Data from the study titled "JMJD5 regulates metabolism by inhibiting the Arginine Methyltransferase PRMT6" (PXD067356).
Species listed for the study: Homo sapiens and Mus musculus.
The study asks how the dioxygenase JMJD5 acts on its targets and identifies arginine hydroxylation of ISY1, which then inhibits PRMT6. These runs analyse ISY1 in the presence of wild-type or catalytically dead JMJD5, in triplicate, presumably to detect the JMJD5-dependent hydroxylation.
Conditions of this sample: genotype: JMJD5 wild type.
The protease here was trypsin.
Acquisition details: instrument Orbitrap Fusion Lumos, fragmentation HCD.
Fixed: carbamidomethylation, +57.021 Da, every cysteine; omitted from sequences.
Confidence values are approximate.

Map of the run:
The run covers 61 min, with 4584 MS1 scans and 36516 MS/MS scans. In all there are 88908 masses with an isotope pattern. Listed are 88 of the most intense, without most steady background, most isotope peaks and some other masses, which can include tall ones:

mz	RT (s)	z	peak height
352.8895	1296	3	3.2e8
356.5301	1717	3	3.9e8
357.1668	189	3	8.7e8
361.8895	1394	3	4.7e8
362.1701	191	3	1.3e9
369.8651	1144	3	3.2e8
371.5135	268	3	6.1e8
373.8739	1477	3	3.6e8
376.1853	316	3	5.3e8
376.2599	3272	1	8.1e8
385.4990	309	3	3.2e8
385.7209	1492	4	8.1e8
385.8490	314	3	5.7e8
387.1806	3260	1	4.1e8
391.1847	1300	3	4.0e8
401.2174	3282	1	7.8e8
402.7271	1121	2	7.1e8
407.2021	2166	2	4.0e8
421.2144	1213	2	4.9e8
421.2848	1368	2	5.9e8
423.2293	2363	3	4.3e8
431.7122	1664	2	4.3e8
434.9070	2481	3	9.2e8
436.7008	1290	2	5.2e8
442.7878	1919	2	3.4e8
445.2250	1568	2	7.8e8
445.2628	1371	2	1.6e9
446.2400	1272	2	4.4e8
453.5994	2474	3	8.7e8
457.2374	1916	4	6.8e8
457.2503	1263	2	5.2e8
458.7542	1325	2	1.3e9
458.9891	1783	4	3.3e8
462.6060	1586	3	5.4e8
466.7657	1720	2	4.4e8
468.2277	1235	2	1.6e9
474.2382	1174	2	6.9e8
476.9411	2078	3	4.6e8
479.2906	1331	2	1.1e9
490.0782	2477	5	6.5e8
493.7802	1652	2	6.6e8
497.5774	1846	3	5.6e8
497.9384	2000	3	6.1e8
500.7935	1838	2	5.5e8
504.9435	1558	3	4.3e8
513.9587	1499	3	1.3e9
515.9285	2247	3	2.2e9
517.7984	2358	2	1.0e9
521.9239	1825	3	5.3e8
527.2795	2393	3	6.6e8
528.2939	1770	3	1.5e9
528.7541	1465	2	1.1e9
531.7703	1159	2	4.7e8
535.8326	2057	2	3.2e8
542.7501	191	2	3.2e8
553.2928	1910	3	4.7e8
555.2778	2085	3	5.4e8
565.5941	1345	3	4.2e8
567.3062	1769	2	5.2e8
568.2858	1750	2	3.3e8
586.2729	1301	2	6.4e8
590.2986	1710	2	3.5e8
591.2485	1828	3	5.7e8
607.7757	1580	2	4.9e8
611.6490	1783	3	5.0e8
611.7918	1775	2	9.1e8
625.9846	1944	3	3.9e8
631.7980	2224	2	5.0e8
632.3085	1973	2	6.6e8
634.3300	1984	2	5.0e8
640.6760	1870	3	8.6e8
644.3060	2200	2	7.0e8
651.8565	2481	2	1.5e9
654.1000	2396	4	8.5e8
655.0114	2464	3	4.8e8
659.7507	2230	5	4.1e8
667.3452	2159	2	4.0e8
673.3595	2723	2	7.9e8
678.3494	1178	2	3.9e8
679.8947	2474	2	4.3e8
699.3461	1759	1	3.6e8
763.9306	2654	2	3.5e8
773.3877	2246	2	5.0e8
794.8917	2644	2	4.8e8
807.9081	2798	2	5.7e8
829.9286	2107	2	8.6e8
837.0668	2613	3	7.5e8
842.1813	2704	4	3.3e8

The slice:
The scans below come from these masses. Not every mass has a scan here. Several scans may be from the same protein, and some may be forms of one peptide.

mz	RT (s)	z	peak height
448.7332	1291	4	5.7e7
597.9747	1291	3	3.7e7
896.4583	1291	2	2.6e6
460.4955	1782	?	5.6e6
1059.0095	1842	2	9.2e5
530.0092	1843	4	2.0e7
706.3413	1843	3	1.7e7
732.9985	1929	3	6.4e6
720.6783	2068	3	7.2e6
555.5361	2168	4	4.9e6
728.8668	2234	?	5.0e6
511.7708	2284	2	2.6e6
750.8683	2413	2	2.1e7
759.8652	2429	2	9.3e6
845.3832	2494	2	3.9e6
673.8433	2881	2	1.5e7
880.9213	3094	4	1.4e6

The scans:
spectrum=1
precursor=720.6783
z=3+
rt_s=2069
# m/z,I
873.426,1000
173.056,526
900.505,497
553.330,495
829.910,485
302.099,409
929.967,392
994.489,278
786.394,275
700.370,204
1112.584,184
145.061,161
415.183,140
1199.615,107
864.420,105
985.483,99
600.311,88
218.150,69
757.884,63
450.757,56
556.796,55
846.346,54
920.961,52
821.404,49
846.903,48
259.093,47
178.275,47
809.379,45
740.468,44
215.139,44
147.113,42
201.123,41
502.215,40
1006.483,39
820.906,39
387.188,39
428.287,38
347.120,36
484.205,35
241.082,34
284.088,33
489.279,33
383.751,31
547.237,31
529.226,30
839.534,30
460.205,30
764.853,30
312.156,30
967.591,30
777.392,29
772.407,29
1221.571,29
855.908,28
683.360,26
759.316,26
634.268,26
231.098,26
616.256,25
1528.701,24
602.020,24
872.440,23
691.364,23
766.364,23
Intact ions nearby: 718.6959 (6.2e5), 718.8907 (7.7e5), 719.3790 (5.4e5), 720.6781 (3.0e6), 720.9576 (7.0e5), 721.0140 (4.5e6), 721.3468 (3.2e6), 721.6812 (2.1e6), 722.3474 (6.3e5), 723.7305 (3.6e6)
Fragment assignments:
y1+	147.11
y2+	218.15
y4+	489.28
y7+	900.51
y7++	450.76
y9+	1112.58
y9++	556.80
y10+	1199.62
y10++	600.31
y12++	700.37
y13++	757.88
y14++	786.39
y15++	829.91
y16++	873.43
y17++	929.97
y18++	994.49
b1+	173.06
b2+	302.10
b3+	415.18
b4+	502.22
y2-NH3+	201.12
y12-H2O++	691.36
y14-H2O++	777.39
y15-H2O++	820.91
y15-NH3++	821.40
y16-H2O++	864.42
y17-H2O++	920.96
y18-H2O++	985.48
b2-H2O+	284.09
b4-H2O+	484.21
a1+	145.06
a3+	387.19
int SSGD	347.12
int PWKRD	683.36
Putative IDs:
1. [Carbamyl]-EELSSGDSLSPDPWKRDAK (confidence 0.90)

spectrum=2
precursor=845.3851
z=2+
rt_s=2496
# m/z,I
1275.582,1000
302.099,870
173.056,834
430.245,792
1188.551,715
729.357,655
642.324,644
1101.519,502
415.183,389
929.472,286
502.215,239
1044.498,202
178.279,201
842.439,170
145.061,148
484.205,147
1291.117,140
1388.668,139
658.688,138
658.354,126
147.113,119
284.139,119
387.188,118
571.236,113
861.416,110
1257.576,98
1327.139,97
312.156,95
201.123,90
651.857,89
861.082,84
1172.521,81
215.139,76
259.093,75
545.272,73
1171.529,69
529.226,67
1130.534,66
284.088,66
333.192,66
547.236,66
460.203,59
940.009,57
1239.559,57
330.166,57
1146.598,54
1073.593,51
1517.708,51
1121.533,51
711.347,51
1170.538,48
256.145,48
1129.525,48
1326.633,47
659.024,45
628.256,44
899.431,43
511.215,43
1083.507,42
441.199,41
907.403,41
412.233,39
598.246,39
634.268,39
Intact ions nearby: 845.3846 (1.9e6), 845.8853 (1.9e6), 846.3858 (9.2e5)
Compared with scan 1, this peptide measures about 470.26 Da lighter. The peaks in common include that scan's b1+, b2+, b3+, b4+ and y1+. Shifted by that mass: scan 1's y7+ to 430.25 (y3+ here), y9+ to 642.32 (y5+ here), y10+ to 729.36 (y6+ here).
Fragment assignments:
y1+	147.11
y2+	333.19
y3+	430.25
y4+	545.27
y5+	642.32
y6+	729.36
y7+	842.44
y8+	929.47
y9+	1044.50
y10+	1101.52
y11+	1188.55
y12+	1275.58
y13+	1388.67
y14+	1517.71
b1+	173.06
b2+	302.10
b3+	415.18
b4+	502.22
y3-H2O+	412.23
y6-H2O+	711.35
y10-H2O+	1083.51
y11-H2O+	1170.54
y11-NH3+	1171.53
y12-H2O+	1257.58
b2-H2O+	284.09
b4-H2O+	484.21
b5-H2O+	571.24
b6-H2O+	628.26
a1+	145.06
a3+	387.19
int LS	201.12
int PW-CO	256.15
int PW	284.14
int ELS-H2O	312.16
int ELS	330.17
Putative IDs:
1. [Carbamyl]-EELSSGDSLSPDPWK (confidence 0.90)

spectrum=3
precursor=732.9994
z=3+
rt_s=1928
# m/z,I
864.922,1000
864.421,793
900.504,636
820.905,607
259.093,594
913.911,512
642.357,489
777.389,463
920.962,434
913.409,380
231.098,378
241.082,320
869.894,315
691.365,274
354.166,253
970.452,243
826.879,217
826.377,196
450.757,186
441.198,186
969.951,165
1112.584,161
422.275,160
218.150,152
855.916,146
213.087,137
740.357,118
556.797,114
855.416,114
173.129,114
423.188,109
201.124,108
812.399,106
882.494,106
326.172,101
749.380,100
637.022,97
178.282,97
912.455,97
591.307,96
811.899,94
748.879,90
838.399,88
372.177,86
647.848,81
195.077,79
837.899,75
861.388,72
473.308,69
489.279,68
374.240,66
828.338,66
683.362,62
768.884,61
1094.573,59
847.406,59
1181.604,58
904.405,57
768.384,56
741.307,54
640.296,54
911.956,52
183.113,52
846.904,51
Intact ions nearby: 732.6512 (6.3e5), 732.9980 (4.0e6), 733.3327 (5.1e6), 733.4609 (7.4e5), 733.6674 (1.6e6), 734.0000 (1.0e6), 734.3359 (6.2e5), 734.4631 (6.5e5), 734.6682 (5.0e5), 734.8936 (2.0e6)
Relative to scan 1, the neutral mass is about 36.96 Da heavier. Shared peaks include that scan's y2+, y4+, y7+, y7++, y9+ and y9++.
Fragment assignments:
y2+	218.15
y4+	489.28
y7+	900.50
y7++	450.76
y9+	1112.58
y9++	556.80
y10++	640.30
y12++	740.36
y14++	826.38
y15++	869.89
y16++	913.41
y17++	969.95
b2+	259.09
b3+	372.18
y2-NH3+	201.12
y7-H2O+	882.49
y9-H2O+	1094.57
y10-H3PO4+	1181.60
y10-H3PO4++	591.31
y11-H3PO4++	647.85
y12-H3PO4++	691.37
y13-H3PO4++	748.88
y14-H3PO4++	777.39
y15-H3PO4++	820.91
y15-NH3++	861.39
y16-H3PO4++	864.42
y16-H2O++	904.41
y17-H3PO4++	920.96
b2-H2O+	241.08
b3-H2O+	354.17
b4-H2O+	441.20
a2+	231.10
int PD	213.09
int PWKRD	683.36
y13-H3PO4++ isotope	749.38
y14++ isotope	826.88
y16-H3PO4++ isotope	864.92
y16++ isotope	913.91
y17++ isotope	970.45
Putative IDs:
1. EELSSGDSLS[Phospho]PDPWKRDAK (confidence 0.99)

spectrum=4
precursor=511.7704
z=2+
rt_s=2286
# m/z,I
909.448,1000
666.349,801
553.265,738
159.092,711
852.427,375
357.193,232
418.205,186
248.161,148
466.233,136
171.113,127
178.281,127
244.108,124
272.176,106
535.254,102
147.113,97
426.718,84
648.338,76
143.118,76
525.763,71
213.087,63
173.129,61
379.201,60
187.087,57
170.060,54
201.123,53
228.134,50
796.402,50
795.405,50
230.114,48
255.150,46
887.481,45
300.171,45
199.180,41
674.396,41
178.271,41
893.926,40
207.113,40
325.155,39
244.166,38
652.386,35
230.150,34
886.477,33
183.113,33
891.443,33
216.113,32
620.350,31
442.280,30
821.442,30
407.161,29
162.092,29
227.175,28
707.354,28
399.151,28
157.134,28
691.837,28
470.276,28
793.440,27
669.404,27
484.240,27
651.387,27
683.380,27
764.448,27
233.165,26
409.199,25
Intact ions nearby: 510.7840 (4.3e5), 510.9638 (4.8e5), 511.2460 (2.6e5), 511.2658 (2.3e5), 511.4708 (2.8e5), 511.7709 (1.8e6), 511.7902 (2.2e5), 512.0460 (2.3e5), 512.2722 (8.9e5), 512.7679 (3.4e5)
Fragment assignments:
y1+	147.11
y2+	248.16
y3+	379.20
y4+	466.23
y5+	553.27
y6+	666.35
y7+	852.43
y7++	426.72
y8+	909.45
b2+	171.11
b3+	357.19
b4+	470.28
y2-H2O+	230.15
y5-H2O+	535.25
y6-H2O+	648.34
y7-NH3++	418.21
y8-H2O+	891.44
a2+	143.12
a4+	442.28
int LS-CO	173.13
int LS-H2O	183.11
int LS	201.12
int GW-CO	216.11
int GW	244.11
int WL-CO	272.18
int WL	300.17
int SSMT	407.16
immonium W	159.09
Putative IDs:
1. LGWLSSMTK (confidence 0.99)

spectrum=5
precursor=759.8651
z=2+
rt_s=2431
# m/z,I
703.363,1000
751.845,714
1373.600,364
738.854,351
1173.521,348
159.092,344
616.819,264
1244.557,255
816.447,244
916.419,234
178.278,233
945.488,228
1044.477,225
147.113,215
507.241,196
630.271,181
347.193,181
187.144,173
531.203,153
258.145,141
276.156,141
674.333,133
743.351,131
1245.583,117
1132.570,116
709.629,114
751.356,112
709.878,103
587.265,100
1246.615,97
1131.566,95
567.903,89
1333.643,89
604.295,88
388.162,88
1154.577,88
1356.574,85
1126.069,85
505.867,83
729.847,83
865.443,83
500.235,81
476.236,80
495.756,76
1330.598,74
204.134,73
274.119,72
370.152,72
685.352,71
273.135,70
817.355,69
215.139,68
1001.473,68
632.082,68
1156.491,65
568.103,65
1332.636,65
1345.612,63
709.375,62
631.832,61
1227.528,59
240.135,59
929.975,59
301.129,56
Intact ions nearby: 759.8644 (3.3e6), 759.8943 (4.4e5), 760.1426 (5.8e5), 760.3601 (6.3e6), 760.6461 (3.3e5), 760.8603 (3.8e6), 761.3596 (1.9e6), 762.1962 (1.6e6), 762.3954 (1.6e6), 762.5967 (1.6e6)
Fragment assignments:
y1+	147.11
y2+	204.13
y5+	507.24
y7+	703.36
y8+	816.45
y9+	945.49
y10+	1131.57
y12+	1332.64
b2+	274.12
b3+	388.16
y7-H2O+	685.35
b3-H2O+	370.15
parent-NH3++	751.36
int PVSTD	500.24
immonium W	159.09
y10+ isotope	1132.57
y12+ isotope	1333.64
Putative IDs:
1. WSNWEIPVSTDGK (confidence 0.99)

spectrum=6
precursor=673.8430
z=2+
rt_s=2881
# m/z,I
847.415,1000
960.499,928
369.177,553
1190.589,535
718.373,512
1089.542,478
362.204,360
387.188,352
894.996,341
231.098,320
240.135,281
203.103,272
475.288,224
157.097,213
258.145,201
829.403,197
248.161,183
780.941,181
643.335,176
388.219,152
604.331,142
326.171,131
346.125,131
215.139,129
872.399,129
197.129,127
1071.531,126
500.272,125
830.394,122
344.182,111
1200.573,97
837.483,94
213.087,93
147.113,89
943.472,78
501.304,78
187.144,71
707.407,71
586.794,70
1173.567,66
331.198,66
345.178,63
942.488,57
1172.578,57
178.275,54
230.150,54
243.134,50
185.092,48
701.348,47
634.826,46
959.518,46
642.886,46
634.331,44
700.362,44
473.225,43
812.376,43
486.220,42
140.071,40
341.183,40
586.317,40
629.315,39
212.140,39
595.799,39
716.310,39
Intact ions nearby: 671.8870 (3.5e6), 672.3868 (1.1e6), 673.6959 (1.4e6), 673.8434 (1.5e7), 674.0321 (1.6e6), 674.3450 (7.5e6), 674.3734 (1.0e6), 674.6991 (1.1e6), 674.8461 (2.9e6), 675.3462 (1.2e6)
Fragment assignments:
y1+	147.11
y2+	248.16
y3+	362.20
y4+	475.29
y5+	604.33
y6+	718.37
y7+	847.42
y8+	960.50
y9+	1089.54
y10+	1190.59
y10++	595.80
b1+	157.10
b2+	258.15
b3+	387.19
b4+	500.27
b5+	629.32
b7+	872.40
b10+	1200.57
y3-NH3+	345.18
y5-H2O+	586.32
y6-H2O+	700.36
y6-NH3+	701.35
y7-H2O+	829.40
y7-NH3+	830.39
y8-H2O+	942.49
y8-NH3+	943.47
y9-H2O+	1071.53
y10-H2O+	1172.58
y10-NH3+	1173.57
y10-H2O++	586.79
b2-H2O+	240.14
b3-H2O+	369.18
a2+	230.15
int TE-CO	203.10
int TE-H2O	213.09
int EL-CO	215.14
int TE	231.10
int EL	243.13
int TEL-H2O	326.17
int TEL	344.18
int TELE	473.23
int ELEN	486.22
Putative IDs:
1. [Carbamyl]-LTELENELNTK (confidence 0.90)

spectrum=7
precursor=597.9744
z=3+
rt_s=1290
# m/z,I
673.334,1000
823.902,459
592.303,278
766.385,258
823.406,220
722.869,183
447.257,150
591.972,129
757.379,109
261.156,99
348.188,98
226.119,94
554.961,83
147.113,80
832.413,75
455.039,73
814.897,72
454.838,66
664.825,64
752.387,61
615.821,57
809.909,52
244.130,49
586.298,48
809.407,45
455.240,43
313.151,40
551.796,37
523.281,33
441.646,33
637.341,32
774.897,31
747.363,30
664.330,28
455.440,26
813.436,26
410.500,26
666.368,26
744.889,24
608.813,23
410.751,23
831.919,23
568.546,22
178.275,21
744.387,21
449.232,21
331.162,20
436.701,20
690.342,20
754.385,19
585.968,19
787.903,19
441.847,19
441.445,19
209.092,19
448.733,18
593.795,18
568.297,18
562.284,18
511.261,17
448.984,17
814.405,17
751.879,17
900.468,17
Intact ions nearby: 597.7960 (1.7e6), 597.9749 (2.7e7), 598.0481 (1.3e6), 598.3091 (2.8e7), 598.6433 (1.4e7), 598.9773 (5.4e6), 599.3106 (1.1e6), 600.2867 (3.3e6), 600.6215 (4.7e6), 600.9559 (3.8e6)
Fragment assignments:
y1+	147.11
y2+	261.16
y3+	348.19
y4+	447.26
y5+	562.28
y6+	690.34
y7+	747.36
y14+++	554.96
b8++	523.28
b9++	551.80
b10++	615.82
b11++	673.33
b12++	722.87
b13++	766.39
b14++	823.41
y2-NH3+	244.13
y3-NH3+	331.16
y13-H2O++	744.89
b5-NH3+	666.37
b6-NH3+	813.44
b7-NH3+	900.47
b11-H2O++	664.33
b11-NH3++	664.83
b13-H2O++	757.38
b14-H2O++	814.41
b14-NH3++	814.90
parent-H2O+++	591.97
parent-NH3+++	592.30
Putative IDs:
1. ERQRLFSQGQDVSNK (confidence 0.99)

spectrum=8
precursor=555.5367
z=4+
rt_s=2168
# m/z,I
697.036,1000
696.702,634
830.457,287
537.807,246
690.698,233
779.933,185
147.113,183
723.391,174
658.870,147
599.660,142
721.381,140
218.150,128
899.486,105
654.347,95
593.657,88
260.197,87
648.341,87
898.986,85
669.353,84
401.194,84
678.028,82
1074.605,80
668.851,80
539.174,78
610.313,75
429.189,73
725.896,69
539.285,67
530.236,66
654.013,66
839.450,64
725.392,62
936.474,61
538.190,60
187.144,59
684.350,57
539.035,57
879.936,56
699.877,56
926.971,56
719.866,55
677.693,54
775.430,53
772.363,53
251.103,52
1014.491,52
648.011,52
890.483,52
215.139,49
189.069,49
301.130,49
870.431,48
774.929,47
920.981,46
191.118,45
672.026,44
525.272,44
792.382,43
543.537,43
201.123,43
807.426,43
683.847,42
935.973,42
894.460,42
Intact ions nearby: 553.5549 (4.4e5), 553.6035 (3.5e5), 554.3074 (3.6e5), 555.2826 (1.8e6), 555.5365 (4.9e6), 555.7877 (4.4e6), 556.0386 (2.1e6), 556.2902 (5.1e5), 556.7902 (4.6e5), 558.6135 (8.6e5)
Fragment assignments:
y1+	147.11
y2+	218.15
y9+	1074.61
y9++	537.81
y11++	658.87
y12++	723.39
y13++	779.93
y14++	830.46
y15++	898.99
y15+++	599.66
y16+++	654.01
y17+++	677.69
y18+++	696.70
b2+	189.07
y2-NH3+	201.12
int GAYH	429.19
y16+++ isotope	654.35
y17+++ isotope	678.03
y18+++ isotope	697.04
y15++ isotope	899.49
Putative IDs:
1. MGAYHTIELEPNRQFTLAK (confidence 0.99)

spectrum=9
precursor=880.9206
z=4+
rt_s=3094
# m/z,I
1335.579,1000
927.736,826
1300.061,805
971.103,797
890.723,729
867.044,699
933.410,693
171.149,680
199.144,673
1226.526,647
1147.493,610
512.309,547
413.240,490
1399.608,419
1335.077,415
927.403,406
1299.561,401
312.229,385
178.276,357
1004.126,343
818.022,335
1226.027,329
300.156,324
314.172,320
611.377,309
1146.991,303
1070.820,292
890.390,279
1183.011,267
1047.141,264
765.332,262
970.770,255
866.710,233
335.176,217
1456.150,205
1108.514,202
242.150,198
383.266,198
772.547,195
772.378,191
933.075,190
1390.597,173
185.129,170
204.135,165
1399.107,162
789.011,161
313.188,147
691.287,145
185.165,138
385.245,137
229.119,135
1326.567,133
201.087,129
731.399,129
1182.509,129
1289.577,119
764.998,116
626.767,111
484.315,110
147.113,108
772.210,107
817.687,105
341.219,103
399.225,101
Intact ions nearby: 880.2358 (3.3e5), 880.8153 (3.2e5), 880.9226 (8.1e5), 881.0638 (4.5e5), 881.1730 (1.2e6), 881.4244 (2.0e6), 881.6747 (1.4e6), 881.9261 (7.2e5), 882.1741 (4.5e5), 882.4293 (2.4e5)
Fragment assignments:
y1+	147.11
y2+	204.14
y3+	335.18
y20++	1146.99
y20+++	765.00
y21++	1182.51
y22++	1226.03
y22+++	817.69
y23++	1299.56
y23+++	866.71
y24++	1335.08
y24+++	890.39
y25++	1399.11
y25+++	933.08
y26+++	970.77
b2+	199.14
b3+	312.23
b4+	383.27
b5+	512.31
b6+	611.38
y24-NH3++	1326.57
y25-NH3++	1390.60
a2+	171.15
a5+	484.32
int AEV	300.16
int IQA	313.19
int LAE	314.17
int VIQ	341.22
int VLAE	413.24
y20+++ isotope	765.33
y23+++ isotope	867.04
y24+++ isotope	890.72
y26+++ isotope	971.10
y20++ isotope	1147.49
y21++ isotope	1183.01
y22++ isotope	1226.53
y23++ isotope	1300.06
y24++ isotope	1335.58
y25++ isotope	1399.61
Putative IDs:
1. VVLAEVIQAFSAPENAVRMDEARDNACNDMGK (confidence 0.90)

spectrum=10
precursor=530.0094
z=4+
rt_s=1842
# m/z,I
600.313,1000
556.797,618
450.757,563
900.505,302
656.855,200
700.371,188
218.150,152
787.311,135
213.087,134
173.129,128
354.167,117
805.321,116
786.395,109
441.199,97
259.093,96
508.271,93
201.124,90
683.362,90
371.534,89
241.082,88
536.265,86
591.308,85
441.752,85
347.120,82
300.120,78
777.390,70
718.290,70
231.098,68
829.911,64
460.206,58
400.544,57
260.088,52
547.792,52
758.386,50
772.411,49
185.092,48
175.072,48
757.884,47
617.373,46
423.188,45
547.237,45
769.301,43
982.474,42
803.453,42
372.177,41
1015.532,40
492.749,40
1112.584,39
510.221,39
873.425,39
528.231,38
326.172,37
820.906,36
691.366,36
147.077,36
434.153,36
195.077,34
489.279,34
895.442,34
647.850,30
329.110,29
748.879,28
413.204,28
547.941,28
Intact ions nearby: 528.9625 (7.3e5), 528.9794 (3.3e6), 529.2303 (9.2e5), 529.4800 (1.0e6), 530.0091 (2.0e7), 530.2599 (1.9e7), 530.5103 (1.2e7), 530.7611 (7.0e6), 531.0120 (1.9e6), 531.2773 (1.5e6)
Against scan 1, this peptide measures about 43.00 Da lighter. Recurring here: that scan's y9+, y9++, y10++, y12++, y13++, y14++, y15++ and y16++. Shifted by that mass: scan 1's b2+ to 259.09, b3+ to 372.18.
Fragment assignments:
y2+	218.15
y4+	489.28
y5+	617.37
y6+	803.45
y7+	900.51
y7++	450.76
y8+	1015.53
y8++	508.27
y9+	1112.58
y9++	556.80
y9+++	371.53
y10++	600.31
y10+++	400.54
y11++	656.86
y12++	700.37
y13++	757.88
y14++	786.40
y15++	829.91
y16++	873.43
b2+	259.09
b3+	372.18
b7+	718.29
b8+	805.32
y2-NH3+	201.12
y7-H2O++	441.75
y9-H2O++	547.79
y10-H2O++	591.31
y11-H2O++	647.85
y12-H2O++	691.37
y13-H2O++	748.88
y14-H2O++	777.39
y15-H2O++	820.91
b2-H2O+	241.08
b3-H2O+	354.17
b4-H2O+	441.20
b5-H2O+	528.23
b8-H2O+	787.31
a2+	231.10
int SS-CO	147.08
int SS	175.07
int SP	185.09
int PD	213.09
int SGD	260.09
int SPD	300.12
int SSGD	347.12
int LSPD	413.20
int PWKRD	683.36
y13++ isotope	758.39
Putative IDs:
1. EELSSGDSLSPDPWKRDAK (confidence 0.99)

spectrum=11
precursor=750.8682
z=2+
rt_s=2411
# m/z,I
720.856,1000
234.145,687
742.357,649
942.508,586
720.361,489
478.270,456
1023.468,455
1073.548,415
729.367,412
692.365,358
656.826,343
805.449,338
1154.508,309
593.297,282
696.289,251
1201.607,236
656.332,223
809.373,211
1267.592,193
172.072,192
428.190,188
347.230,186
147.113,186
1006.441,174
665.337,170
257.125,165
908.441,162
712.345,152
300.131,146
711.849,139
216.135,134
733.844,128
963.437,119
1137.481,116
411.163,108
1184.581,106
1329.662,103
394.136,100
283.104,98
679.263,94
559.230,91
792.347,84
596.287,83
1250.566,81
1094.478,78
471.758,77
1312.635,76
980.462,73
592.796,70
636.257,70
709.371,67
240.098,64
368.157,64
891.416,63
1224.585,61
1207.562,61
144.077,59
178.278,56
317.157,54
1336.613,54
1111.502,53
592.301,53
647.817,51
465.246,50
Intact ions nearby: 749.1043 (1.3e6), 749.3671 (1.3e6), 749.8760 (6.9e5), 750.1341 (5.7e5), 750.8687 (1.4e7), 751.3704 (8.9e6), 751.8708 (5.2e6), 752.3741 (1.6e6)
Fragment assignments:
y1+	147.11
y2+	234.15
y3+	347.23
y4+	478.27
y5+	593.30
y6+	692.37
y7+	805.45
y8+	942.51
y8++	471.76
y9+	1073.55
y10+	1201.61
y11+	1329.66
y11++	665.34
b1+	172.07
b2+	300.13
b3+	428.19
b4+	559.23
b5+	696.29
b6+	809.37
b7+	908.44
b8+	1023.47
b9+	1154.51
b10+	1267.59
y2-H2O+	216.14
y10-NH3+	1184.58
y10-H2O++	592.30
y10-NH3++	592.80
y11-NH3+	1312.64
y11-H2O++	656.33
y11-NH3++	656.83
b2-NH3+	283.10
b3-NH3+	411.16
b5-NH3+	679.26
b6-NH3+	792.35
b7-NH3+	891.42
b8-NH3+	1006.44
b9-NH3+	1137.48
b10-NH3+	1250.57
b11-H2O+	1336.61
a1+	144.08
parent-NH3++	742.36
int QQ	257.13
int HIVD	465.25
Putative IDs:
1. [Carbamyl]-QQQMHIVDMLSK (confidence 0.55)

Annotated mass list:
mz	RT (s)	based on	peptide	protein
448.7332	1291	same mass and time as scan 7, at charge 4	ERQRLFSQGQDVSNK	AFDN
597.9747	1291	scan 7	ERQRLFSQGQDVSNK	AFDN
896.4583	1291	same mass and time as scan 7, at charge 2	ERQRLFSQGQDVSNK	AFDN
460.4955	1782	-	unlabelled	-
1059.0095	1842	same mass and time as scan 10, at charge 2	EELSSGDSLSPDPWKRDAK	AFDN
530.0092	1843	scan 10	EELSSGDSLSPDPWKRDAK	AFDN
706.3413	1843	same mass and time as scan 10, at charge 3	EELSSGDSLSPDPWKRDAK	AFDN
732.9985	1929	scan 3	EELSSGDSLS[Phospho]PDPWKRDAK	AFDN
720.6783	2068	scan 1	[Carbamyl]-EELSSGDSLSPDPWKRDAK	AFDN
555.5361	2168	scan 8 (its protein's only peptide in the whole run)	MGAYHTIELEPNRQFTLAK	PELO (rests on one peptide)
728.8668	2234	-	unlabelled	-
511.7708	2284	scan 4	LGWLSSMTK	COG1
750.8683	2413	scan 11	[Carbamyl]-QQQMHIVDMLSK (uncertain)	AFDN, if the peptide is right
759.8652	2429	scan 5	WSNWEIPVSTDGK	CCNT1 (or a close relative)
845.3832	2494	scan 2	[Carbamyl]-EELSSGDSLSPDPWK	AFDN
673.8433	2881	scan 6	[Carbamyl]-LTELENELNTK	AFDN
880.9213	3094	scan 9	VVLAEVIQAFSAPENAVRMDEARDNACNDMGK	C12orf57 (or a close relative)

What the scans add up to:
- Scans 1, 2, 3, 6, 7 and 10: 4 peptides of Afadin (AFDN, P55196). These scans cover residues 1503-1521, 1793-1807 and 1814-1824 of its 1824 residues. Scan 11 may belong here too.